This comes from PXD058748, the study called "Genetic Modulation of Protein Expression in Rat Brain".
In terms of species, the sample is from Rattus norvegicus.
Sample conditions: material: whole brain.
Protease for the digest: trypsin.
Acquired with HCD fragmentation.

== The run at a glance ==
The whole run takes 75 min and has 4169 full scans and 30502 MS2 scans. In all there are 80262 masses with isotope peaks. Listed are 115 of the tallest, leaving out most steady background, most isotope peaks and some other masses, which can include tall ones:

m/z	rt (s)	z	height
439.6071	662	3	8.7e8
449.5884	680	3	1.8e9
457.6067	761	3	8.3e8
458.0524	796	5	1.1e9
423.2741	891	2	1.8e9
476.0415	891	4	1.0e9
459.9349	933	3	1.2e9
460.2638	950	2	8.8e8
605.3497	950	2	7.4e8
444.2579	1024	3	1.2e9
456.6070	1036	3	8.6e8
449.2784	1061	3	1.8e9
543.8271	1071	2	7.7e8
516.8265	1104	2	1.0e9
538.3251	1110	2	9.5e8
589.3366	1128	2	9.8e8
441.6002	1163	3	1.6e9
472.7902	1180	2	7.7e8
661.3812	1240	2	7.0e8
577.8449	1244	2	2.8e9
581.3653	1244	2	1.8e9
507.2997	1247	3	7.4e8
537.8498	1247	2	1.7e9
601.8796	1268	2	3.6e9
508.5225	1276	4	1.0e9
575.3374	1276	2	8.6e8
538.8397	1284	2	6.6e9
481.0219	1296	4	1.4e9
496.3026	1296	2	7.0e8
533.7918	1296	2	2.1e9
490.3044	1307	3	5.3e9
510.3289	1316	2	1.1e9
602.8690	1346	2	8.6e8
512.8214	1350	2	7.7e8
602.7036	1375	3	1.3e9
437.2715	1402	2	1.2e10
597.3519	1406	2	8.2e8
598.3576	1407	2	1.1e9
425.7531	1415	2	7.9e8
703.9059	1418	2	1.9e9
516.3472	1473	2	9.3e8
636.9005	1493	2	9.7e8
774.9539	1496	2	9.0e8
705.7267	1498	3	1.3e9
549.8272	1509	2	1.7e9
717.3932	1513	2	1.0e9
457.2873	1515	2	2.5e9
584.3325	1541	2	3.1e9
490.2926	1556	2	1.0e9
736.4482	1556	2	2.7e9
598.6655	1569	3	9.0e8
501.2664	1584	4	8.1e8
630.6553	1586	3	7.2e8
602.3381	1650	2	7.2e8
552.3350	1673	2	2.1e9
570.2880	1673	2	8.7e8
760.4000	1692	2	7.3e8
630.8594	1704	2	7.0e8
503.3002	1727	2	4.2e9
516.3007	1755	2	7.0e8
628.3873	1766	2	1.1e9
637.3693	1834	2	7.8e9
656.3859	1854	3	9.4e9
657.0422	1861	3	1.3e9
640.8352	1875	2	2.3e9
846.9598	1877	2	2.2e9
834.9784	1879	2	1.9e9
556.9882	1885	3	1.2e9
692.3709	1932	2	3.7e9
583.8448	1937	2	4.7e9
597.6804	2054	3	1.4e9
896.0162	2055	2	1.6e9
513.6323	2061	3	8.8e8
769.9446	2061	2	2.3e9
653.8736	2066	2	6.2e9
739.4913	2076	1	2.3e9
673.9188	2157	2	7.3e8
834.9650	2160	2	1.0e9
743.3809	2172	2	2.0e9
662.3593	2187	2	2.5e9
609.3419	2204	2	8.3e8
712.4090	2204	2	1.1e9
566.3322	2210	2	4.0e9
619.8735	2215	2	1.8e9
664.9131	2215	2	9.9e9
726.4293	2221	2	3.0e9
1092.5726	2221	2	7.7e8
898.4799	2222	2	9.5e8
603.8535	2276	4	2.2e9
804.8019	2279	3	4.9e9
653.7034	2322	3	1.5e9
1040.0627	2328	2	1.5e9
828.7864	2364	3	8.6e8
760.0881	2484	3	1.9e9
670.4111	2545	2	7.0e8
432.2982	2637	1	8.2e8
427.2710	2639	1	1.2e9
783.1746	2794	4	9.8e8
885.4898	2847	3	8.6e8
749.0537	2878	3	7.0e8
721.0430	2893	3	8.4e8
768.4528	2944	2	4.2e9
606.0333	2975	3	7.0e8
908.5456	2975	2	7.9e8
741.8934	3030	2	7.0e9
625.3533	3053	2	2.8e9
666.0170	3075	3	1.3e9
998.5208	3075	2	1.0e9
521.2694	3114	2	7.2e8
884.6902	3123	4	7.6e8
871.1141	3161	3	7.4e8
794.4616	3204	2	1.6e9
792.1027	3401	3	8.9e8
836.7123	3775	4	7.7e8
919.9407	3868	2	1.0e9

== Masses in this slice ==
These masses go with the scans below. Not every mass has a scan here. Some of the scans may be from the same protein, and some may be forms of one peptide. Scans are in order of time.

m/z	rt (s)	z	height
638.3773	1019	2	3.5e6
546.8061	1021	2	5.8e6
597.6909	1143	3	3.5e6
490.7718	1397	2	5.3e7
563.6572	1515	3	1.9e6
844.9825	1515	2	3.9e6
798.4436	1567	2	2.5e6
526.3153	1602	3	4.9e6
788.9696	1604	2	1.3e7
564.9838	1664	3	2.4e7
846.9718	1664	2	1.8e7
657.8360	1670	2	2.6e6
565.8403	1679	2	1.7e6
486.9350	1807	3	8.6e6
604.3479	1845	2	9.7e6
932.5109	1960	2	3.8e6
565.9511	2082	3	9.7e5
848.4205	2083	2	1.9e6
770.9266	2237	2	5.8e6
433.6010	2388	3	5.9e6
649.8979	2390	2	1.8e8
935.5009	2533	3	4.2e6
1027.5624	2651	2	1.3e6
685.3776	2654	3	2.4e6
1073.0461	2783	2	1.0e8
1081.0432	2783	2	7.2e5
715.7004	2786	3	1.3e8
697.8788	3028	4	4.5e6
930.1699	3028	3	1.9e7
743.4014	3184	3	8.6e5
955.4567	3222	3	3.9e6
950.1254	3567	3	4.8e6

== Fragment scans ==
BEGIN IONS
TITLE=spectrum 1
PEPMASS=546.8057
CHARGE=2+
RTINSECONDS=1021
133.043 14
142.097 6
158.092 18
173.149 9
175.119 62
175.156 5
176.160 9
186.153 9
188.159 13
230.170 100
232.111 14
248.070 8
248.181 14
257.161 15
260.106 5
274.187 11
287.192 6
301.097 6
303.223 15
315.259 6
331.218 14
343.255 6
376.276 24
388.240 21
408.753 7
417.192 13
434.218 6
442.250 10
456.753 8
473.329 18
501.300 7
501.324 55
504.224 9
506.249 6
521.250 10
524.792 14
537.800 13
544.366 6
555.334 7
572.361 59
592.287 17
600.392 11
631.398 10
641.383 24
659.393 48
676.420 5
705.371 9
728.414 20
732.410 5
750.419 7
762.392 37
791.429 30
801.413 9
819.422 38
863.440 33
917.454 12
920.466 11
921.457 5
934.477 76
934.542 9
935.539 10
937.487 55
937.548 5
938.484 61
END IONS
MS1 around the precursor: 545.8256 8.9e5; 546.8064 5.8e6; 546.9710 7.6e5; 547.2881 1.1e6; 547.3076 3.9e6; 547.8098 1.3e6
Peak assignments: y1 = 175.119, y2 = 274.187, y3 = 434.218, y4 = 521.250, y5 = 592.287, y6 = 705.371, y7 = 762.392, b1 = 331.218, b2 = 388.240, b3 = 501.324, b4 = 572.361, b5 = 659.393, b6 = 819.422, y1-NH3 = 158.092, y2-NH3 = 257.161, y3-NH3 = 417.192, y4-NH3 = 504.224, b5-H2O = 641.383, b6-H2O = 801.413, a1 = 303.223, a3 = 473.329, a4 = 544.366, a5 = 631.398, a6 = 791.429, parent-H2O 2+ = 537.800, C[Carbamidomethyl]V-CO internal = 232.111, SC[Carbamidomethyl] internal = 248.070, C[Carbamidomethyl]V internal = 260.106, immonium C(cam) = 133.043, tag ion = 230.170
Top candidate: [TMT6plex]-TGLASC[Carbamidomethyl]VR - almost certain
Protein: SH3 and PX domains 2A (Sh3pxd2a, A0ABK0LP68)

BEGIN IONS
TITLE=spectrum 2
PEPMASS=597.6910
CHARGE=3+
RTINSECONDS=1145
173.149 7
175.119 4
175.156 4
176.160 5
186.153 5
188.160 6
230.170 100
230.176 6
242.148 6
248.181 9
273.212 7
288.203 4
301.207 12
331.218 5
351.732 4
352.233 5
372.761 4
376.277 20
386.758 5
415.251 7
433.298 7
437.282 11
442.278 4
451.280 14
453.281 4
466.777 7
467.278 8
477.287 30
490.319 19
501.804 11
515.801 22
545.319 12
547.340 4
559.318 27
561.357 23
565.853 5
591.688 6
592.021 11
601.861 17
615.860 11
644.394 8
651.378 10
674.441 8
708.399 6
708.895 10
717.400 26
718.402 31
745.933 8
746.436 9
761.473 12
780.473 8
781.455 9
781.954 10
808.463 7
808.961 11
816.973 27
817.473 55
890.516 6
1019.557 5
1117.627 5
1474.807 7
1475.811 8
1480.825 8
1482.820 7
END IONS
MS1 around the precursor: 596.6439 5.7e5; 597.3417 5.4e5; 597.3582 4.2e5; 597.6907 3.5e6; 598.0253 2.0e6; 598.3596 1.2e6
Peak assignments: y1 = 376.277, y2 = 490.319, y3 = 561.357, y4 = 674.441, y5 = 761.473, y6 = 890.516, y7 = 1019.557, y9 2+ = 745.933, b1 = 301.207, b2 = 415.251, b3 2+ = 386.758, b4 2+ = 451.280, b5 2+ = 515.801, b6 = 1117.627, b6 2+ = 559.318, b7 2+ = 615.860, b8 2+ = 651.378, b9 2+ = 708.399, b4-H2O 2+ = 442.278, a1 = 273.212, parent-H2O 3+ = 591.688, parent-NH3 3+ = 592.021, tag ion = 230.170, b9 2+ 13C = 708.895, y9 2+ 13C = 746.436
Top candidate: [TMT6plex]-ANK[TMT6plex]EESLANK[TMT6plex] - almost certain
Protein: Microtubule-actin crosslinking factor 1 (Macf1, M9MMM9)

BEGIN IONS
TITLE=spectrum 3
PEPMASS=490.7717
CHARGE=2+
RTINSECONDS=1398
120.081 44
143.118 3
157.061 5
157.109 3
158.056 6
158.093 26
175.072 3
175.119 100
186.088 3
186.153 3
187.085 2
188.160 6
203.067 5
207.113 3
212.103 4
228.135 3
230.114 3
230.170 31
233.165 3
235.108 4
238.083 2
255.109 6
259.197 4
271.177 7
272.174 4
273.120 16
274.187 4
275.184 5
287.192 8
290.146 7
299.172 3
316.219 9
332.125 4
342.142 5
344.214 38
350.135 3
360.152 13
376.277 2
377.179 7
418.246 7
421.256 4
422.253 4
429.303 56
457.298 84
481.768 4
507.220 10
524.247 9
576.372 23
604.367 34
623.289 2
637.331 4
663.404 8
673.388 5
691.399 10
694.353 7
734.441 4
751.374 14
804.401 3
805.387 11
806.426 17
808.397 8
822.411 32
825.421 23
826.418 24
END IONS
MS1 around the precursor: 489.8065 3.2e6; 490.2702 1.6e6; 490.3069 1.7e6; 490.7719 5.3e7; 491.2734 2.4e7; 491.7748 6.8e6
Peak assignments: y1 = 175.119, y2 = 290.146, y3 = 377.179, y4 = 524.247, y5 = 637.331, y6 = 694.353, b1 = 287.192, b2 = 344.214, b3 = 457.298, b4 = 604.367, b5 = 691.399, b6 = 806.426, y1-H2O = 157.109, y1-NH3 = 158.093, y2-NH3 = 273.120, y3-NH3 = 360.152, y4-NH3 = 507.220, b5-H2O = 673.388, a1 = 259.197, a2 = 316.219, a3 = 429.303, a4 = 576.372, a5 = 663.404, parent-H2O 2+ = 481.768, SD-CO internal = 175.072, SD internal = 203.067, FS-CO internal = 207.113, FS internal = 235.108, FSD-H2O internal = 332.125, FSD internal = 350.135, immonium F = 120.081, tag ion = 230.170
Top candidate: [TMT6plex]-GGLFSDR - almost certain
Protein: WASH complex subunit 2 (Washc2, Q80X08)

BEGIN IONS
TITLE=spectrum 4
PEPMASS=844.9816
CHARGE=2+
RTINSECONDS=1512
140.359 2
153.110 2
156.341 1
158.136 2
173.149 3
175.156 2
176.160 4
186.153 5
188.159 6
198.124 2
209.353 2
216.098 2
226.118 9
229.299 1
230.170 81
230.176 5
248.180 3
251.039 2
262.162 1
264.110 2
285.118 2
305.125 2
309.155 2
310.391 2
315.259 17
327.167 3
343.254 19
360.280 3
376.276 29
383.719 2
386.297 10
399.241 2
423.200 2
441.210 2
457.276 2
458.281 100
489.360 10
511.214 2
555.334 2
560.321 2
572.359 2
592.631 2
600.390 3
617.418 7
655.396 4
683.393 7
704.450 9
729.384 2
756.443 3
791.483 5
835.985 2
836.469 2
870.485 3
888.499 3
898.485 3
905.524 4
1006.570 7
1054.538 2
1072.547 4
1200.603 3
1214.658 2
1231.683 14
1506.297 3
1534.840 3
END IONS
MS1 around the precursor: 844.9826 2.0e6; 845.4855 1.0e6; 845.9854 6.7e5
Peak assignments: y1 = 376.276, y2 = 489.360, y3 = 617.418, y4 = 704.450, y5 = 791.483, y6 = 905.524, y7 = 1006.570, y9 = 1231.683, b1 = 343.254, b2 = 458.281, b3 = 555.334, b4 = 683.393, b6 = 898.485, b8 = 1072.547, b9 = 1200.603, y3-NH3 = 600.390, y6-NH3 = 888.499, y9-NH3 = 1214.658, b8-H2O = 1054.538, a1 = 315.259, a4 = 655.396, a6 = 870.485, parent-H2O 2+ = 835.985, parent-NH3 2+ = 836.469, PQ-CO internal = 198.124, TN internal = 216.098, PQ internal = 226.118, PQT-H2O internal = 309.155, PQT internal = 327.167, PQTN internal = 441.210, tag ion = 230.170
Top candidate: [TMT6plex]-LDPQTNSSQIK[TMT6plex] - almost certain
Protein: protein-tyrosine-phosphatase (Ptprt, A0ABK0M3K7)

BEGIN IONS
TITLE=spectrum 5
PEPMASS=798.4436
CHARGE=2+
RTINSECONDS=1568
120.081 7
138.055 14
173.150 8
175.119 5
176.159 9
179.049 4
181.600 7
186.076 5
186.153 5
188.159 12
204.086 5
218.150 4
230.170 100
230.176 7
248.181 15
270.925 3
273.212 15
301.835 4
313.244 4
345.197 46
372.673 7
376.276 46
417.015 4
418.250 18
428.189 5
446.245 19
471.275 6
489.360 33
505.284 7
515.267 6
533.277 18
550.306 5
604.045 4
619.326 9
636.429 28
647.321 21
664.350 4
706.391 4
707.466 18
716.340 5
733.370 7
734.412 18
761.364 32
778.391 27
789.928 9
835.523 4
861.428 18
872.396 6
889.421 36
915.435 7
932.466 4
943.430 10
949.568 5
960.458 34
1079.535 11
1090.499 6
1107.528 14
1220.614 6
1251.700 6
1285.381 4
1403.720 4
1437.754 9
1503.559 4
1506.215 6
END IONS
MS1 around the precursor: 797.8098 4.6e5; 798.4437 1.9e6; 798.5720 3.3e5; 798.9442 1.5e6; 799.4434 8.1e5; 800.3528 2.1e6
Peak assignments: y1 = 376.276, y2 = 489.360, y3 = 636.429, y4 = 707.466, y5 = 835.523, y6 = 949.568, y9 = 1251.700, b1 = 345.197, b2 = 446.245, b3 = 533.277, b4 = 647.321, b5 = 761.364, b6 = 889.421, b7 = 960.458, b8 = 1107.528, b9 = 1220.614, b3-H2O = 515.267, b6-NH3 = 872.396, b7-NH3 = 943.430, b8-NH3 = 1090.499, a2 = 418.250, a3 = 505.284, a4 = 619.326, a5 = 733.370, a6 = 861.428, a7 = 932.466, a8 = 1079.535, parent-NH3 2+ = 789.928, NNQA internal = 428.189, immonium F = 120.081, tag ion = 230.170
Top candidate: [TMT6plex]-DTSNNQAFLK[TMT6plex] - almost certain
Protein: Igh-6 protein (Igh-6, Q569B3)

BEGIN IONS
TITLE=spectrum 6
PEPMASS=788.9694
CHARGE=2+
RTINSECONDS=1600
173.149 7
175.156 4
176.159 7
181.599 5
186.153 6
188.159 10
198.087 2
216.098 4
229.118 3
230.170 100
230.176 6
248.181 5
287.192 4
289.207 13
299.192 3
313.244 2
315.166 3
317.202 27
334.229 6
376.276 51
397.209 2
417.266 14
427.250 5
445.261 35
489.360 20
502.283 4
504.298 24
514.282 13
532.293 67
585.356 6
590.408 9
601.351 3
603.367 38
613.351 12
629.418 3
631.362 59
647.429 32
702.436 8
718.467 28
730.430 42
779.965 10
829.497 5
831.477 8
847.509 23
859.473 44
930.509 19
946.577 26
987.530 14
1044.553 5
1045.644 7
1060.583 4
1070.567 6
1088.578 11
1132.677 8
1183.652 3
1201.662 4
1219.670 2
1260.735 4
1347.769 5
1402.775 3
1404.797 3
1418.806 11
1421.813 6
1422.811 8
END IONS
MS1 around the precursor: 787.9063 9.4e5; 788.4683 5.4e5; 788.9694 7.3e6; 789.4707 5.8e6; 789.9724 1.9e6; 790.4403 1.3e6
Peak assignments: y1 = 376.276, y2 = 489.360, y3 = 590.408, y4 = 647.429, y5 = 718.467, y6 = 847.509, y7 = 946.577, y8 = 1045.644, y9 = 1132.677, y10 = 1260.735, b1 = 317.202, b2 = 445.261, b3 = 532.293, b4 = 631.362, b5 = 730.430, b6 = 859.473, b7 = 930.509, b8 = 987.530, b9 = 1088.578, b10 = 1201.662, y4-H2O = 629.418, y6-H2O = 829.497, b2-H2O = 427.250, b3-H2O = 514.282, b4-H2O = 613.351, b9-H2O = 1070.567, b10-H2O = 1183.652, a1 = 289.207, a2 = 417.266, a3 = 504.298, a4 = 603.367, a5 = 702.436, a6 = 831.477, a9 = 1060.583, parent-H2O 2+ = 779.965, QS-H2O internal = 198.087, QS internal = 216.098, VE internal = 229.118, QSV internal = 315.166, tag ion = 230.170
Top candidate: [TMT6plex]-SQSVVEAGTLK[TMT6plex] - almost certain
Protein: Clavesin-1 (Clvs1, A6JFQ6)

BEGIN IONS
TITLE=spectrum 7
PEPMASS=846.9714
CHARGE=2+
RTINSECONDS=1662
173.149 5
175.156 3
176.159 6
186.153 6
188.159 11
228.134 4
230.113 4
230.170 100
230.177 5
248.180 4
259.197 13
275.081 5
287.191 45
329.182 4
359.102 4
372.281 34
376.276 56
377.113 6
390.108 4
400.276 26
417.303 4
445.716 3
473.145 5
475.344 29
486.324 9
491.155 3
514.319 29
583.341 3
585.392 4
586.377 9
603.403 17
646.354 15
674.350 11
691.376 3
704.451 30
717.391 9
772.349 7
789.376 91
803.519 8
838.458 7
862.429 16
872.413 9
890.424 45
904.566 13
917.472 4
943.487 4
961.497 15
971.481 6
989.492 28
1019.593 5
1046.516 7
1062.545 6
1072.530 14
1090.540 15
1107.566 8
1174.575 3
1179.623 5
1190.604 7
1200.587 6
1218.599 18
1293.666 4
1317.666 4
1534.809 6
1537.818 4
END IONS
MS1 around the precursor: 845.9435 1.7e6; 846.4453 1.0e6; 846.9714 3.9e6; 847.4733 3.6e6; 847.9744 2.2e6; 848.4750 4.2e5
Peak assignments: y1 = 376.276, y2 = 475.344, y3 = 603.403, y4 = 704.451, y5 = 803.519, y6 = 904.566, y7 = 1019.593, y8 = 1179.623, y9 = 1293.666, b1 = 287.191, b2 = 400.276, b3 = 514.319, b4 = 674.350, b5 = 789.376, b6 = 890.424, b7 = 989.492, b8 = 1090.540, b9 = 1218.599, b10 = 1317.666, y3-H2O = 585.392, y3-NH3 = 586.377, b5-NH3 = 772.349, b6-H2O = 872.413, b7-H2O = 971.481, b8-H2O = 1072.530, b9-H2O = 1200.587, a1 = 259.197, a2 = 372.281, a3 = 486.324, a4 = 646.354, a6 = 862.429, a7 = 961.497, a8 = 1062.545, a9 = 1190.604, parent-NH3 2+ = 838.458, LN internal = 228.134, TQ internal = 230.113, NC[Carbamidomethyl] internal = 275.081, VTQ internal = 329.182, C[Carbamidomethyl]DT-H2O internal = 359.102, C[Carbamidomethyl]DT internal = 377.113, NC[Carbamidomethyl]D internal = 390.108, NC[Carbamidomethyl]DT internal = 491.155, tag ion = 230.170
Top candidate: [TMT6plex]-GLNC[Carbamidomethyl]DTVTQVK[TMT6plex] - almost certain
Protein: Plexin-A1 (Plxna1, A0A8I6AGW9)

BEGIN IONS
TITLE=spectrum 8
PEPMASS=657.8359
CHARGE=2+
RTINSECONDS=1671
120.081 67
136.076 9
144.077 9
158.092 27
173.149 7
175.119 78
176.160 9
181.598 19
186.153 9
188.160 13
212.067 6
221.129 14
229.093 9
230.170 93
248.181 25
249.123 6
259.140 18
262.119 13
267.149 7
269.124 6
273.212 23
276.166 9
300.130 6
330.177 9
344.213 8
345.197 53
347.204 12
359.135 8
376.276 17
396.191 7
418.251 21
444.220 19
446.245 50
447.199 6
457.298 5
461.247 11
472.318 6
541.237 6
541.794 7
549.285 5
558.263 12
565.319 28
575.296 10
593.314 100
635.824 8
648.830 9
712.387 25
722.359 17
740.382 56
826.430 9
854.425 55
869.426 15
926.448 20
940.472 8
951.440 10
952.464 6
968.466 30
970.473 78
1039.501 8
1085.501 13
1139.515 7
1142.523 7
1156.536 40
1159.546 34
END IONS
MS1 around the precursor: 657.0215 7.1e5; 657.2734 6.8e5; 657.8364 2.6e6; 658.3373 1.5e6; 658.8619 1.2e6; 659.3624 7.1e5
Peak assignments: y1 = 175.119, y2 = 276.166, y3 = 347.204, y4 = 461.247, y6 = 722.359, y7 = 869.426, y8 = 970.473, b1 = 345.197, b2 = 446.245, b3 = 593.314, b4 = 740.382, b5 = 854.425, b6 = 968.466, b7 = 1039.501, y1-NH3 = 158.092, y2-NH3 = 259.140, y3-NH3 = 330.177, y4-NH3 = 444.220, y5-NH3 = 558.263, y8-H2O = 952.464, b6-NH3 = 951.440, a2 = 418.251, a3 = 565.319, a4 = 712.387, a5 = 826.430, a6 = 940.472, parent-H2O 2+ = 648.830, TF-CO internal = 221.129, NN internal = 229.093, TF internal = 249.123, FN internal = 262.119, NNA internal = 300.130, TFF internal = 396.191, FNNA internal = 447.199, immonium F = 120.081, tag ion = 230.170
Top candidate: [TMT6plex]-DTFFNNATR - almost certain
Protein: Anoctamin (Ano4, A0A0G2K0I0)

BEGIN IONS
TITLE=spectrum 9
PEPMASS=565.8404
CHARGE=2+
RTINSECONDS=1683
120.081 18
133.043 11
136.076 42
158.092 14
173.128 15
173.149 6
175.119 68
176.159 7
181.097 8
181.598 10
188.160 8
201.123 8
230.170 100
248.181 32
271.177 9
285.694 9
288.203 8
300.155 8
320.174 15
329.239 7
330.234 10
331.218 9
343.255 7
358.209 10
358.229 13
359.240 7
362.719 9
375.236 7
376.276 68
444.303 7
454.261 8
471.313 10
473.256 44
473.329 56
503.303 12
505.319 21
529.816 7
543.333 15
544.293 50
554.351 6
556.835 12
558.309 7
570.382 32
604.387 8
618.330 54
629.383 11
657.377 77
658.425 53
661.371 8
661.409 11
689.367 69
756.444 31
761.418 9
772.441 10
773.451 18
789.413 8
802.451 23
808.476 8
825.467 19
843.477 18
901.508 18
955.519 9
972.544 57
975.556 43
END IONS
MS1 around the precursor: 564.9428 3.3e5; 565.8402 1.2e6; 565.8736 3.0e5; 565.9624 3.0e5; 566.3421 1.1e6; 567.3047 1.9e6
Peak assignments: y1 = 175.119, y2 = 288.203, y3 = 375.236, y6 = 658.425, y7 = 773.451, b1 = 358.229, b2 = 473.256, b3 = 544.293, b4 = 657.377, b5 = 756.444, b6 = 843.477, y1-NH3 = 158.092, y2-NH3 = 271.177, y3-NH3 = 358.209, b6-H2O = 825.467, a1 = 330.234, a4 = 629.383, parent-H2O 2+ = 556.835, DAL internal = 300.155, tag ion = 230.170
Top candidate: [TMT6plex]-QDALVSLR - almost certain
Protein: Protein RUFY3 (Rufy3, Q5FVJ0)

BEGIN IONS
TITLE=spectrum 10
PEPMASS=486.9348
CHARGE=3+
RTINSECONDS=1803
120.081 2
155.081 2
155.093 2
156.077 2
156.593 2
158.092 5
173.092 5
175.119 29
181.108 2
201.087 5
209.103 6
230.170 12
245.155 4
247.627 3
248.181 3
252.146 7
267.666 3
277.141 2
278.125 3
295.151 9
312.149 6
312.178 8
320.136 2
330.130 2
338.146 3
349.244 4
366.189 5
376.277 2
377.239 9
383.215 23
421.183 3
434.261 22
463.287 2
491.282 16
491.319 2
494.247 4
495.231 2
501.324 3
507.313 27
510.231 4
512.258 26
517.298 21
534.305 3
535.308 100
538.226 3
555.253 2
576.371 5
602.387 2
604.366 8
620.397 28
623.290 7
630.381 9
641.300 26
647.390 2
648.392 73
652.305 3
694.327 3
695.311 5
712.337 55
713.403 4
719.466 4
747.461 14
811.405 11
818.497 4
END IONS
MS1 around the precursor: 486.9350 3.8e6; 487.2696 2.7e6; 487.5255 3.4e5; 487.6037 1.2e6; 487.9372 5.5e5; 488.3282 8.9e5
Peak assignments: y1 = 175.119, y2 = 312.178, y2 2+ = 156.593, y3 = 383.215, y4 = 512.258, y5 = 641.300, y6 = 712.337, y7 = 811.405, b1 = 377.239, b2 = 434.261, b3 = 535.308, b4 = 648.392, b5 = 747.461, b6 = 818.497, y1-NH3 = 158.092, y2-NH3 = 295.151, y3-NH3 = 366.189, y4-H2O = 494.247, y4-NH3 = 495.231, y4-H2O 2+ = 247.627, y5-H2O = 623.290, y5-H2O 2+ = 312.149, y6-H2O = 694.327, y6-NH3 = 695.311, b3-H2O = 517.298, b4-H2O = 630.381, a1 = 349.244, a3 = 507.313, a4 = 620.397, a5 = 719.466, AE-CO internal = 173.092, AH-CO internal = 181.108, AE internal = 201.087, AH internal = 209.103, EAH-H2O internal = 320.136, AEE internal = 330.130, EAH internal = 338.146, immonium F = 120.081, tag ion = 230.170
Top candidate: [TMT6plex]-FGTLVAEEAHR - almost certain
Protein: ATP-binding cassette sub-family D member 2 (Abcd2, Q9QY44)

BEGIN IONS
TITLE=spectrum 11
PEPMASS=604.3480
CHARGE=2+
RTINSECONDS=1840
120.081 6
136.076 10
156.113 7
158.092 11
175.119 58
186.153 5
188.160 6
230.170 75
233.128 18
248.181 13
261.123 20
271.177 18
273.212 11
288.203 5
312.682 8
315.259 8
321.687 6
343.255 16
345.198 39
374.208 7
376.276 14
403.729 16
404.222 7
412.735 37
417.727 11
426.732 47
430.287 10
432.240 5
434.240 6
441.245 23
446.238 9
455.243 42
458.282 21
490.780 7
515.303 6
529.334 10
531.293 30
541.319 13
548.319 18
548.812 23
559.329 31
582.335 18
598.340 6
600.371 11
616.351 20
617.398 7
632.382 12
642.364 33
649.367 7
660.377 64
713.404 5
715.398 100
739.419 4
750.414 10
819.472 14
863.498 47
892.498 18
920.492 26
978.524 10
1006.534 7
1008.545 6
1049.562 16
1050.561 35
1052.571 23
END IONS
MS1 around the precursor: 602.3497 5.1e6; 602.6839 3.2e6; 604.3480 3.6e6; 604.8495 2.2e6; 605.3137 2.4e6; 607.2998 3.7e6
Peak assignments: y1 = 175.119, y2 = 288.203, y4 = 548.319, y5 = 649.367, y6 = 750.414, y7 = 863.498, b1 = 345.198, b2 = 458.282, b3 = 559.329, b4 = 660.377, b6 = 920.492, y1-NH3 = 158.092, y2-NH3 = 271.177, y3-NH3 = 434.240, y4-NH3 = 531.293, b3-H2O = 541.319, b4-H2O = 642.364, b5-H2O = 739.419, a2 = 430.287, a4 = 632.382, a6 = 892.498, PYI internal = 374.208, immonium Y = 136.076, tag ion = 230.170
Top candidate: [TMT6plex]-DLTTPYIR - almost certain
Protein: Serine protease inhibitor A3K (Serpina3k, P05545)

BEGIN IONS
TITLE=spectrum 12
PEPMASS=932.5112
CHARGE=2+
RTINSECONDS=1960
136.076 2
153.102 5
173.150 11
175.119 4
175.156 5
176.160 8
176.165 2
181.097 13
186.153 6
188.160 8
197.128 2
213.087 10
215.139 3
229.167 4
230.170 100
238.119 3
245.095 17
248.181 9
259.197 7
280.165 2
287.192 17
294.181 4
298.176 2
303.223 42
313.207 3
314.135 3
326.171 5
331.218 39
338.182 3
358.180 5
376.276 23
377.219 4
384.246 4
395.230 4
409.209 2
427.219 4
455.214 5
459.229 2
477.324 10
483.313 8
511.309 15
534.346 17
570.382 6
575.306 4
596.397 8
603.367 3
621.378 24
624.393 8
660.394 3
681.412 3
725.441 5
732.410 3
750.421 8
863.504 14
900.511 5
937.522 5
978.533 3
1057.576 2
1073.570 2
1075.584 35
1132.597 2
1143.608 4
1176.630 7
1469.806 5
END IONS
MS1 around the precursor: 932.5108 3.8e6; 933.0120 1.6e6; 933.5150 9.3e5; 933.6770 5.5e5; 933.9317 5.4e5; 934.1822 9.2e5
Peak assignments: y1 = 376.276, y2 = 477.324, y3 = 534.346, y4 = 621.378, y5 = 750.421, y6 = 863.504, y7 = 978.533, y8 = 1075.584, y9 = 1176.630, b1 = 331.218, b3 = 575.306, y4-H2O = 603.367, y5-H2O = 732.410, y8-H2O = 1057.576, y12-CH4SO = 1469.806, b3-CH4SO = 511.309, b4-CH4SO = 624.393, b5-CH4SO = 725.441, b7-CH4SO = 937.522, a1 = 303.223, parent-CH4SO 2+ = 900.511, TPD internal = 314.135, PDL internal = 326.171, PM[Oxidation]I internal = 358.180, ITPD internal = 427.219, PDLE internal = 455.214, PM[Oxidation]IT internal = 459.229, tag ion = 230.170
Top candidate: [TMT6plex]-TPM[Oxidation]ITPDLESGTK[TMT6plex] - almost certain
Protein: Plexin-A1 (Plxna1, A0A8I6AGW9)

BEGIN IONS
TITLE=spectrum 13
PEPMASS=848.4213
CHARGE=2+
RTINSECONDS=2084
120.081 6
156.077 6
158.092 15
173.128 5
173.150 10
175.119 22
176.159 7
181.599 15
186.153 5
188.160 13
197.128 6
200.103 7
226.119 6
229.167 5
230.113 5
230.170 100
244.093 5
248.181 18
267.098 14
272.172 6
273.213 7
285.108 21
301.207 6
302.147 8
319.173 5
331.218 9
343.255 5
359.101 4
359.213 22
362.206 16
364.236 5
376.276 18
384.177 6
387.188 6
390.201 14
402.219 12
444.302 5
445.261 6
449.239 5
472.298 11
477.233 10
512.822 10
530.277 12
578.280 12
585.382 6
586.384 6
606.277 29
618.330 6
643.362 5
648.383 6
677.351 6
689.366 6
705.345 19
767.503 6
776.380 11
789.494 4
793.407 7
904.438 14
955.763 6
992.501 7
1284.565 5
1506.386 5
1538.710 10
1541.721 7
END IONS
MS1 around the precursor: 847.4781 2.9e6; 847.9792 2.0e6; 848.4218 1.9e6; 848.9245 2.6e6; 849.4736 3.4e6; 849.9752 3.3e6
Peak assignments: y1 = 175.119, y3 = 319.173, b1 = 390.201, b2 = 477.233, b3 = 606.277, b4 = 705.345, b5 = 776.380, b6 = 904.438, y1-NH3 = 158.092, y3-NH3 = 302.147, a1 = 362.206, a2 = 449.239, a4 = 677.351, TAG internal = 230.113, SEVA internal = 387.188, tag ion = 230.170
Top candidate: [TMT6plex]-C[Carbamidomethyl]SEVAQLTAGMSGR - almost certain
Protein: ATPase family AAA domain-containing protein 3A (Atad3a, Q3KRE0)

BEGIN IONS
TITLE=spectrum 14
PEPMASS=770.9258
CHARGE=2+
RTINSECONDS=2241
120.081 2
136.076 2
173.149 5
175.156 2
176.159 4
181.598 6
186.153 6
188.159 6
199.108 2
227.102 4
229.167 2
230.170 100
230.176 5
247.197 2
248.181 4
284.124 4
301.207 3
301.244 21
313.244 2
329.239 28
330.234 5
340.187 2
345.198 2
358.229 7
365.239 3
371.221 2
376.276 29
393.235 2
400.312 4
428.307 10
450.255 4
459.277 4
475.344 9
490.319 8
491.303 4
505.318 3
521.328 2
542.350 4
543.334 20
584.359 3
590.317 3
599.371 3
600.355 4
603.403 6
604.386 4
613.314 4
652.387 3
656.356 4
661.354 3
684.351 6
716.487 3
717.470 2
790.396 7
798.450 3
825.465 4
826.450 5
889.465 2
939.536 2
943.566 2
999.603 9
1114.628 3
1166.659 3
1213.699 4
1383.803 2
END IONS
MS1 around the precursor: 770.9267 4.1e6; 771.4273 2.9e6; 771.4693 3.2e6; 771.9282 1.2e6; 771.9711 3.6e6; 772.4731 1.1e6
Peak assignments: y1 = 376.276, y2 = 505.318, y3 = 652.387, b1 = 358.229, b2 = 459.277, b3 = 590.317, b4 = 661.354, b5 = 790.396, b6 = 889.465, a1 = 330.234, immonium F = 120.081, tag ion = 230.170
Top candidate: [TMT6plex]-QTMAEVFEK[TMT6plex] - almost certain
Protein: SEC63 homolog, protein translocation regulator (Sec63, A0A8I5ZYJ9)

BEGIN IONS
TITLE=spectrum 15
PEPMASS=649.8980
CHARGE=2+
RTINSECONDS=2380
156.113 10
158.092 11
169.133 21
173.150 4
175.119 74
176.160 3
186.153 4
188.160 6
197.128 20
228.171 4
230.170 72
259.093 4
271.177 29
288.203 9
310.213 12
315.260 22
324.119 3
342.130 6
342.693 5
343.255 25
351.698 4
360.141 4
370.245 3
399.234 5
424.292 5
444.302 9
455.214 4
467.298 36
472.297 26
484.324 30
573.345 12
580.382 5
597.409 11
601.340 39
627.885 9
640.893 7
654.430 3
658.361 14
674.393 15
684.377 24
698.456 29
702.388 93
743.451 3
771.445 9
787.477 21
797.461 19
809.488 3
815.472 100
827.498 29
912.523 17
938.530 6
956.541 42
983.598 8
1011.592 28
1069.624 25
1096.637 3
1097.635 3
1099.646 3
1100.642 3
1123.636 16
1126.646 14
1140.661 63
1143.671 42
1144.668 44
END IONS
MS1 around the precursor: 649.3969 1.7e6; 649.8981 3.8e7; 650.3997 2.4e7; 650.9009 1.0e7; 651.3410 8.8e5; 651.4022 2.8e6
Peak assignments: y1 = 175.119, y2 = 288.203, y4 = 484.324, y5 = 597.409, y6 = 698.456, y7 = 827.498, y8 = 956.541, b1 = 343.255, b2 = 472.297, b3 = 601.340, b4 = 702.388, b5 = 815.472, b6 = 912.523, b7 = 1011.592, y1-NH3 = 158.092, y2-NH3 = 271.177, y3-NH3 = 370.245, y4-NH3 = 467.298, y5-NH3 = 580.382, y7-H2O = 809.488, y8-H2O = 938.530, b4-H2O = 684.377, b5-H2O = 797.461, a1 = 315.260, a2 = 444.302, a3 = 573.345, a4 = 674.393, a5 = 787.477, a7 = 983.598, parent-H2O 2+ = 640.893, PV-CO internal = 169.133, PV internal = 197.128, EE internal = 259.093, LPV internal = 310.213, EET-H2O internal = 342.130, EET internal = 360.141, tag ion = 230.170
Top candidate: [TMT6plex]-LEETLPVIR - almost certain
Protein: ATPase Get3 (Get3, G3V9T7)

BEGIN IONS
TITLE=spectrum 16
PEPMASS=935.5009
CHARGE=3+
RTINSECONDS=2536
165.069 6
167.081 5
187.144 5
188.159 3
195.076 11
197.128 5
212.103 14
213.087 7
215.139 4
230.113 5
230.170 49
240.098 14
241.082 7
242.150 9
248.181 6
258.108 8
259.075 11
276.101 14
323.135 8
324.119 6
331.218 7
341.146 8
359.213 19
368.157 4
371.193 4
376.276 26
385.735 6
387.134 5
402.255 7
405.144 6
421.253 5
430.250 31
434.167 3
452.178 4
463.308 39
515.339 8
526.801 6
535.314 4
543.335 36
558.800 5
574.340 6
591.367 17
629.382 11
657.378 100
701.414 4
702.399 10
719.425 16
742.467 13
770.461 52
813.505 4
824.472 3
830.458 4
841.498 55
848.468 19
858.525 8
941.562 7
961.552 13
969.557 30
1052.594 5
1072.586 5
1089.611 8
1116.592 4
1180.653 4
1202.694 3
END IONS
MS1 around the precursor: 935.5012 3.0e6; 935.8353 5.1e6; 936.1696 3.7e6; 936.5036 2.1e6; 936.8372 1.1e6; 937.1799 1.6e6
Peak assignments: y1 = 376.276, y2 = 463.308, y3 = 591.367, y4 = 719.425, y5 = 848.468, y6 = 961.552, y7 = 1089.611, y8 = 1202.694, b1 = 359.213, b2 = 430.250, b3 = 543.335, b4 = 657.378, b5 = 770.461, b6 = 841.498, b7 = 969.557, b8 = 1116.592, y3-NH3 = 574.340, y4-H2O = 701.414, y4-NH3 = 702.399, y5-H2O = 830.458, y7-NH3 = 1072.586, b6-NH3 = 824.472, b8-CH4SO = 1052.594, b9-CH4SO = 1180.653, a1 = 331.218, a2 = 402.255, a3 = 515.339, a4 = 629.382, a5 = 742.467, a6 = 813.505, a7 = 941.562, TL-CO internal = 187.144, TL-H2O internal = 197.128, QT-H2O internal = 212.103, TL internal = 215.139, QT internal = 230.113, QE-H2O internal = 240.098, LQ internal = 242.150, QE internal = 258.108, QM[Oxidation] internal = 276.101, QLE internal = 371.193, M[Oxidation]QE-H2O internal = 387.134, M[Oxidation]QE internal = 405.144, tag ion = 230.170
Top candidate: [TMT6plex]-EALNLAQM[Oxidation]QEQTLQLEQQSK[TMT6plex] - almost certain
Protein: ATPase family AAA domain-containing protein 3A (Atad3a, Q3KRE0)

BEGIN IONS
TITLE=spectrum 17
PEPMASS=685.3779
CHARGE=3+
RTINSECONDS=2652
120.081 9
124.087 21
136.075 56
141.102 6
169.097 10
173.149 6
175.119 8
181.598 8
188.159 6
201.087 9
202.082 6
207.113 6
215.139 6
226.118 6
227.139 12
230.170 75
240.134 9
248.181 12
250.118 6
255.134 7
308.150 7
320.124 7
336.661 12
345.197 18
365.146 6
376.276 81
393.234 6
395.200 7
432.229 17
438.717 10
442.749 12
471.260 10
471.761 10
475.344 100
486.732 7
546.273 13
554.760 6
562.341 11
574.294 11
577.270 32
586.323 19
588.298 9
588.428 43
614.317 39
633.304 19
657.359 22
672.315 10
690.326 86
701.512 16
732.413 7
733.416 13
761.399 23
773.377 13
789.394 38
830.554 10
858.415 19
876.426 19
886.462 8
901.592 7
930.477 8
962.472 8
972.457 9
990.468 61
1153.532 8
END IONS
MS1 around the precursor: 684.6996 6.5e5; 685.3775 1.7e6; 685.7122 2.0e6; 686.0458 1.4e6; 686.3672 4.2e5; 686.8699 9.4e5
Peak assignments: y1 = 376.276, y2 = 475.344, y3 = 588.428, y4 = 701.512, y5 = 830.554, y6 = 901.592, b2 = 432.229, b4 = 546.273, b5 = 633.304, b6 = 690.326, b7 = 789.394, b8 = 876.426, b9 = 990.468, b10 = 1153.532, b6-H2O = 672.315, b8-H2O = 858.415, b9-H2O = 972.457, a7 = 761.399, a9 = 962.472, AE internal = 201.087, SN internal = 202.082, SNY internal = 365.146, immonium Y = 136.075, tag ion = 230.170
Top candidate: [TMT6plex]-SDGGSGVSNYAELIVK[TMT6plex] - almost certain
Protein: protein-tyrosine-phosphatase (Ptprt, A0ABK0M3K7)

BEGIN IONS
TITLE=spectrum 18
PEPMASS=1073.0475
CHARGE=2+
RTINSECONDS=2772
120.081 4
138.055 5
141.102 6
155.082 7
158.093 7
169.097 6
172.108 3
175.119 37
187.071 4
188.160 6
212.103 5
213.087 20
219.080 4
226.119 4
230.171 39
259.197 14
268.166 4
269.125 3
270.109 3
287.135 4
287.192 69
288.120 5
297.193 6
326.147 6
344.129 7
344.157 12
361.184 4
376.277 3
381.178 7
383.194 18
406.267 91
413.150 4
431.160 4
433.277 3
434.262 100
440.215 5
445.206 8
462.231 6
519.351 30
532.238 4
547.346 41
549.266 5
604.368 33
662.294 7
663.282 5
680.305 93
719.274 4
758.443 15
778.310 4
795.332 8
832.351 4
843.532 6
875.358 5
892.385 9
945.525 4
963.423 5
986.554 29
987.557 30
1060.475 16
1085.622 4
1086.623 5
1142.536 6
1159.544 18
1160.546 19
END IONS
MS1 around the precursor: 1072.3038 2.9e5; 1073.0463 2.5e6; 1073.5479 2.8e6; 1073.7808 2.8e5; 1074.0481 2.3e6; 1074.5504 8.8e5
Peak assignments: y1 = 175.119, y3 = 361.184, y4 = 462.231, y5 = 549.266, y6 = 680.305, y7 = 795.332, y8 = 892.385, y9 = 963.423, y10 = 1060.475, y11 = 1159.544, b1 = 287.192, b2 = 434.262, b3 = 547.346, b4 = 604.368, b6 = 758.443, b8 = 986.554, b9 = 1085.622, y1-NH3 = 158.093, y2-NH3 = 287.135, y3-NH3 = 344.157, y4-NH3 = 445.206, y5-NH3 = 532.238, y6-H2O = 662.294, y6-NH3 = 663.282, y7-NH3 = 778.310, y8-NH3 = 875.358, a1 = 259.197, a2 = 406.267, a3 = 519.351, PA-CO internal = 141.102, GP internal = 155.082, PA internal = 169.097, GE internal = 187.071, GPG internal = 212.103, PD internal = 213.087, MS internal = 219.080, IGP internal = 268.166, TGE-H2O internal = 270.109, TGE internal = 288.120, PDM internal = 344.129, PAPD internal = 381.178, PGID internal = 383.194, PDMS internal = 431.160, immonium F = 120.081, tag ion = 230.171, b8 13C = 987.557, b9 13C = 1086.623, y11 13C = 1160.546
Top candidate: [TMT6plex]-GFIGPGIDVPAPDMSTGER - almost certain
Protein: Glutamate dehydrogenase 1, mitochondrial (Glud1, P10860)

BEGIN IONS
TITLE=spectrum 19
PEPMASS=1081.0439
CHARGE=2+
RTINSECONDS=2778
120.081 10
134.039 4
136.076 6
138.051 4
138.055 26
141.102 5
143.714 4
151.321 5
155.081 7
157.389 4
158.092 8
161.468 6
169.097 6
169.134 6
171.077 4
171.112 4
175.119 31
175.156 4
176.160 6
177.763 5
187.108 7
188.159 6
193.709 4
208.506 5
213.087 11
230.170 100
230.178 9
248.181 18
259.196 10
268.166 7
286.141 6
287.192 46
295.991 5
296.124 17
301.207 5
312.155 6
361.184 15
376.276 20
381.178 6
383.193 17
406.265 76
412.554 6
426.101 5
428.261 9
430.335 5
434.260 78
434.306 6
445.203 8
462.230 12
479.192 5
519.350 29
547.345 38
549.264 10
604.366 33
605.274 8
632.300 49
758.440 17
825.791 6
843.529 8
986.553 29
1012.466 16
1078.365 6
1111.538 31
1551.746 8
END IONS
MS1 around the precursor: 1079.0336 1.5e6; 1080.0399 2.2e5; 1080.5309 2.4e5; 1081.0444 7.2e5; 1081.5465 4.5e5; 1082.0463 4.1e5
Against scan 18, the neutral mass is about 15.99 Da heavier. The peaks in common include scan 18's b3, b4, b6, b8, y1, y3, y4 and y5.
Peak assignments: y1 = 175.119, y3 = 361.184, y4 = 462.230, y5 = 549.264, b1 = 287.192, b2 = 434.260, b3 = 547.345, b4 = 604.366, b6 = 758.440, b8 = 986.553, y1-NH3 = 158.092, y4-NH3 = 445.203, y6-CH4SO = 632.300, y10-CH4SO = 1012.466, y11-CH4SO = 1111.538, a1 = 259.196, a2 = 406.265, a3 = 519.350, PA-CO internal = 141.102, GP internal = 155.081, PA internal = 169.097, IG internal = 171.112, PD internal = 213.087, IGP internal = 268.166, GID internal = 286.141, DVP internal = 312.155, PAPD internal = 381.178, PGID internal = 383.193, immonium F = 120.081, tag ion = 230.170
Top candidate: [TMT6plex]-GFIGPGIDVPAPDM[Oxidation]STGER - almost certain
Protein: Glutamate dehydrogenase 1, mitochondrial (Glud1, P10860)

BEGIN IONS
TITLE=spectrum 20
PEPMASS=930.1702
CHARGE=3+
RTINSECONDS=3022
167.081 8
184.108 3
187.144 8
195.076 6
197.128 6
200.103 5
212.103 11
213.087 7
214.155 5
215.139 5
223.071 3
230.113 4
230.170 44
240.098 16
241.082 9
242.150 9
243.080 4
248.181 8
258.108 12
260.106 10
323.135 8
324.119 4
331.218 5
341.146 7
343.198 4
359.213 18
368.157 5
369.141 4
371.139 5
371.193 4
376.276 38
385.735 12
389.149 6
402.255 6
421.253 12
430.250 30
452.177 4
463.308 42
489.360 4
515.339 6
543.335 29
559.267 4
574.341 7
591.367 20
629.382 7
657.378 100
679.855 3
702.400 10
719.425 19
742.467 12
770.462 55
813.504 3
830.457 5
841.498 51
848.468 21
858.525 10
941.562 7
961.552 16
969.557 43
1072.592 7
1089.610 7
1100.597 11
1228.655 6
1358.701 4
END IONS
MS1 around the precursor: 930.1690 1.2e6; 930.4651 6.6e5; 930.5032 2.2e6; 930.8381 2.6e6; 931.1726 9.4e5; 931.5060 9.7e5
Compared with scan 16, this peptide measures about 15.99 Da lighter. Recurring here: scan 16's b7, y1, y2, y3, y4, y5, y6 and y7. Moved by the same mass: scan 16's b8 to 1100.597.
Peak assignments: y1 = 376.276, y2 = 463.308, y3 = 591.367, y4 = 719.425, y5 = 848.468, y6 = 961.552, y7 = 1089.610, b1 = 359.213, b2 = 430.250, b3 = 543.335, b4 = 657.378, b5 = 770.462, b6 = 841.498, b7 = 969.557, b8 = 1100.597, b9 = 1228.655, y3-NH3 = 574.341, y4-NH3 = 702.400, y5-H2O = 830.457, y7-NH3 = 1072.592, a1 = 331.218, a2 = 402.255, a3 = 515.339, a4 = 629.382, a5 = 742.467, a6 = 813.504, a7 = 941.562, TL-CO internal = 187.144, TL-H2O internal = 197.128, AQ internal = 200.103, QT-H2O internal = 212.103, LQ-CO internal = 214.155, TL internal = 215.139, QT internal = 230.113, QE-H2O internal = 240.098, LQ internal = 242.150, QE internal = 258.108, QM internal = 260.106, QTL internal = 343.198, MQE-H2O internal = 371.139, QLE internal = 371.193, MQE internal = 389.149, tag ion = 230.170
Top candidate: [TMT6plex]-EALNLAQMQEQTLQLEQQSK[TMT6plex] - almost certain
Protein: ATPase family AAA domain-containing protein 3A (Atad3a, Q3KRE0)

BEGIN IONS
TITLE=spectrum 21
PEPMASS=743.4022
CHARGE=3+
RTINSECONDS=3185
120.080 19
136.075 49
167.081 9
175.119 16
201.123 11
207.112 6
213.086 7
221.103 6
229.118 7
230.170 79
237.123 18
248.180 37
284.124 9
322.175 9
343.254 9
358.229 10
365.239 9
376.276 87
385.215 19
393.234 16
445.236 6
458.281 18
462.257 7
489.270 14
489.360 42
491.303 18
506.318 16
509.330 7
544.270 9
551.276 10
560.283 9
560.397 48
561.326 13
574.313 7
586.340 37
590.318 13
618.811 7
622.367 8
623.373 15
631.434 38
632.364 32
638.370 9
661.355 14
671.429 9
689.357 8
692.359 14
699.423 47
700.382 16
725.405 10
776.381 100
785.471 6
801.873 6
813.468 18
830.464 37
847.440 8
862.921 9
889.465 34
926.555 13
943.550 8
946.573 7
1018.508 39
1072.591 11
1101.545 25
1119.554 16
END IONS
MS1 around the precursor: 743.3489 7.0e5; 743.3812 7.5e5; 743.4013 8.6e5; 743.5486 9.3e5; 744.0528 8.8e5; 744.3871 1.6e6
Peak assignments: y1 = 376.276, y2 = 489.360, y3 = 560.397, y4 = 631.434, y7 = 946.573, b1 = 358.229, b2 = 489.270, b3 = 590.318, b4 = 661.355, b5 = 776.381, b6 = 889.465, b7 = 1018.508, b8 = 1119.554, b8-H2O = 1101.545, DL-CO internal = 201.123, DL internal = 229.118, immonium Y = 136.075, tag ion = 230.170
Top candidate: [TMT6plex]-QMTADLETYSDLAALK[TMT6plex] - almost certain
Protein: Intraflagellar transport 74 homolog (Chlamydomonas) (Ift74, F7FIM8)

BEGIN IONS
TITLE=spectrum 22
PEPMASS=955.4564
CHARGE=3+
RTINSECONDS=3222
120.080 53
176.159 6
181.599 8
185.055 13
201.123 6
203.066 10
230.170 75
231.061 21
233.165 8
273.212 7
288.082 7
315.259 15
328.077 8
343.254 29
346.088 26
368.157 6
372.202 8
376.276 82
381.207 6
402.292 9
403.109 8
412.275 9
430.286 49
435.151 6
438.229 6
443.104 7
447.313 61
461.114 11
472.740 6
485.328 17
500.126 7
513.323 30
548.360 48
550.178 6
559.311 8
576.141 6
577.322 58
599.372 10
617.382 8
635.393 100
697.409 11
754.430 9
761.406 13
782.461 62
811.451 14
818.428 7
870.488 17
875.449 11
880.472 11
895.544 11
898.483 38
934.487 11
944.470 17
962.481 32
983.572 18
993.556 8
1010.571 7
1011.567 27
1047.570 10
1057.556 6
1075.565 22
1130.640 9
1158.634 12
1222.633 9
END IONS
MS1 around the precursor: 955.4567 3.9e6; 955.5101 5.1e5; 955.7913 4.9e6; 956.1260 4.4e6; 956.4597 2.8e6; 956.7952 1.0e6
Peak assignments: y1 = 376.276, y2 = 447.313, y3 = 548.360, y4 = 635.393, y5 = 782.461, y6 = 895.544, y7 = 1010.571, b1 = 343.254, b2 = 430.286, b3 = 577.322, b5 = 761.406, b6 = 818.428, b7 = 875.449, b8 = 962.481, b9 = 1075.565, b10 = 1222.633, y4-H2O = 617.382, b2-H2O = 412.275, b3-CH4SO = 513.323, b3-H2O = 559.311, b5-CH4SO = 697.409, b6-CH4SO = 754.430, b7-CH4SO = 811.451, b8-CH4SO = 898.483, b8-H2O = 944.470, b9-CH4SO = 1011.567, b9-H2O = 1057.556, b10-CH4SO = 1158.634, a1 = 315.259, a2 = 402.292, a8 = 934.487, a9 = 1047.570, SL internal = 201.123, DD-CO internal = 203.066, DD internal = 231.061, GDD internal = 288.082, DDD internal = 346.088, GDDD internal = 403.109, FGDD internal = 435.151, DDDD internal = 461.114, immonium F = 120.080, tag ion = 230.170
Top candidate: [TMT6plex]-LSM[Oxidation]PSGGSLFGDDDDDDLFSTAK[TMT6plex] - almost certain
Protein: WASH complex subunit 2 (Washc2, Q80X08)

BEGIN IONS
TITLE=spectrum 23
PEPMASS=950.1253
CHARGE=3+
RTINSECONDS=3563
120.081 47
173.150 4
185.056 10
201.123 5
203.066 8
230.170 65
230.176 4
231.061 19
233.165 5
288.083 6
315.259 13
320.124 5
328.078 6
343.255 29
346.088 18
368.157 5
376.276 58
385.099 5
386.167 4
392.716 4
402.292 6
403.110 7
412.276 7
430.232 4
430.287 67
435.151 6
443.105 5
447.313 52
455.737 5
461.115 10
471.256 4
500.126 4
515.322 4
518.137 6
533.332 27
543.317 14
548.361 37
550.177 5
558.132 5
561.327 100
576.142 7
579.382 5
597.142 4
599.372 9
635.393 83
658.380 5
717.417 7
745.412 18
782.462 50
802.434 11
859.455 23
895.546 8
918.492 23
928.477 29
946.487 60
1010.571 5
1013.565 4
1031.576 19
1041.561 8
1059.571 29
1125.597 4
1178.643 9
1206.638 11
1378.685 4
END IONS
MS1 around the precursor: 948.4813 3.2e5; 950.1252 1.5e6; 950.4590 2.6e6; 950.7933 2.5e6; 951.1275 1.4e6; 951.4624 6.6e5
Compared with scan 22, the neutral mass is about 15.99 Da lighter. Shared peaks include that scan's b2, y1, y2, y3, y4, y5, y6 and y7. Moved by the same mass: scan 22's b3 to 561.327, b5 to 745.412, b6 to 802.434, b7 to 859.455, b8 to 946.487.
Peak assignments: y1 = 376.276, y2 = 447.313, y3 = 548.361, y4 = 635.393, y5 = 782.462, y6 = 895.546, y7 = 1010.571, y8 = 1125.597, b1 = 343.255, b2 = 430.287, b3 = 561.327, b4 = 658.380, b5 = 745.412, b6 = 802.434, b7 = 859.455, b8 = 946.487, b9 = 1059.571, b10 = 1206.638, b12 = 1378.685, b2-H2O = 412.276, b3-H2O = 543.317, b8-H2O = 928.477, b9-H2O = 1041.561, a1 = 315.259, a2 = 402.292, a3 = 533.332, a5 = 717.417, a8 = 918.492, a9 = 1031.576, a10 = 1178.643, SL internal = 201.123, DD-CO internal = 203.066, DD internal = 231.061, GDD internal = 288.083, FGD internal = 320.124, DDD internal = 346.088, PSGGS internal = 386.167, GDDD internal = 403.110, FGDD internal = 435.151, DDDD internal = 461.115, immonium F = 120.081, tag ion = 230.170
Top candidate: [TMT6plex]-LSMPSGGSLFGDDDDDDLFSTAK[TMT6plex] - almost certain
Protein: WASH complex subunit 2 (Washc2, Q80X08)

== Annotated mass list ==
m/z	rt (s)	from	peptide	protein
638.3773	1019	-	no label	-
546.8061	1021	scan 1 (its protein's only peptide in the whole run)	[TMT6plex]-TGLASC[Carbamidomethyl]VR	Sh3pxd2a (rests on one peptide)
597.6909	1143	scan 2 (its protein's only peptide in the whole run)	[TMT6plex]-ANK[TMT6plex]EESLANK[TMT6plex]	Macf1 (rests on one peptide)
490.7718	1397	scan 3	[TMT6plex]-GGLFSDR	Washc2
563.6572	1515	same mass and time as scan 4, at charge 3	[TMT6plex]-LDPQTNSSQIK[TMT6plex]	Ptprt
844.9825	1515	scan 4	[TMT6plex]-LDPQTNSSQIK[TMT6plex]	Ptprt
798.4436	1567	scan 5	[TMT6plex]-DTSNNQAFLK[TMT6plex]	Igh-6
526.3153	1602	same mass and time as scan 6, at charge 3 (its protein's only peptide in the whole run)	[TMT6plex]-SQSVVEAGTLK[TMT6plex]	Clvs1 (rests on one peptide)
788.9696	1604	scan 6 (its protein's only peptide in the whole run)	[TMT6plex]-SQSVVEAGTLK[TMT6plex]	Clvs1 (rests on one peptide)
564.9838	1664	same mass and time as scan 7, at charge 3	[TMT6plex]-GLNC[Carbamidomethyl]DTVTQVK[TMT6plex]	Plxna1
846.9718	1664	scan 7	[TMT6plex]-GLNC[Carbamidomethyl]DTVTQVK[TMT6plex]	Plxna1
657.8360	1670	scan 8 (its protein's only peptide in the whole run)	[TMT6plex]-DTFFNNATR	Ano4 (rests on one peptide)
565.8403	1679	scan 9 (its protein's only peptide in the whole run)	[TMT6plex]-QDALVSLR	Rufy3 (rests on one peptide)
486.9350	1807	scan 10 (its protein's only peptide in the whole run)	[TMT6plex]-FGTLVAEEAHR	Abcd2 (rests on one peptide)
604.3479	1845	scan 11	[TMT6plex]-DLTTPYIR	Serpina3k
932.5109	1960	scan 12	[TMT6plex]-TPM[Oxidation]ITPDLESGTK[TMT6plex]	Plxna1
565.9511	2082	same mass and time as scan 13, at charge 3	[TMT6plex]-C[Carbamidomethyl]SEVAQLTAGMSGR	Atad3a
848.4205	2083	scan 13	[TMT6plex]-C[Carbamidomethyl]SEVAQLTAGMSGR	Atad3a
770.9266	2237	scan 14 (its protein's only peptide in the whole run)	[TMT6plex]-QTMAEVFEK[TMT6plex]	Sec63 (rests on one peptide)
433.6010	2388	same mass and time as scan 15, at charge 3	[TMT6plex]-LEETLPVIR	Get3
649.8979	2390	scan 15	[TMT6plex]-LEETLPVIR	Get3
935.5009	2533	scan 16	[TMT6plex]-EALNLAQM[Oxidation]QEQTLQLEQQSK[TMT6plex]	Atad3a
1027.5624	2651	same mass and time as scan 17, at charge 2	[TMT6plex]-SDGGSGVSNYAELIVK[TMT6plex]	Ptprt
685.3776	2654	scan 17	[TMT6plex]-SDGGSGVSNYAELIVK[TMT6plex]	Ptprt
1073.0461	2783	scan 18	[TMT6plex]-GFIGPGIDVPAPDMSTGER	Glud1
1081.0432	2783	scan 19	[TMT6plex]-GFIGPGIDVPAPDM[Oxidation]STGER	Glud1
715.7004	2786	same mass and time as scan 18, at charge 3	[TMT6plex]-GFIGPGIDVPAPDMSTGER	Glud1
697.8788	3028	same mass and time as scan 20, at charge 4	[TMT6plex]-EALNLAQMQEQTLQLEQQSK[TMT6plex]	Atad3a
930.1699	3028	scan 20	[TMT6plex]-EALNLAQMQEQTLQLEQQSK[TMT6plex]	Atad3a
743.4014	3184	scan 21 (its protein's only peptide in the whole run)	[TMT6plex]-QMTADLETYSDLAALK[TMT6plex]	Ift74 (rests on one peptide)
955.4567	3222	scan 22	[TMT6plex]-LSM[Oxidation]PSGGSLFGDDDDDDLFSTAK[TMT6plex]	Washc2
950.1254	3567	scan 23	[TMT6plex]-LSMPSGGSLFGDDDDDDLFSTAK[TMT6plex]	Washc2

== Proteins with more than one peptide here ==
- Scans 3, 22 and 23: 2 peptides of WASH complex subunit 2 (Washc2, Q80X08). These scans cover residues 348-354 and 863-885 of its 1328 residues.
- Scans 4 and 17: 2 peptides of protein-tyrosine-phosphatase (Ptprt, A0ABK0M3K7). These scans cover residues 275-290 and 1208-1218 of its 1483 residues.
- Scans 7 and 12: 2 peptides of Plexin-A1 (Plxna1, A0A8I6AGW9). These scans cover residues 1621-1631 and 1739-1751 of its 1995 residues.
- Scans 13, 16 and 20: 2 peptides of ATPase family AAA domain-containing protein 3A (Atad3a, Q3KRE0). These scans cover residues 72-91 and 514-527 of its 591 residues.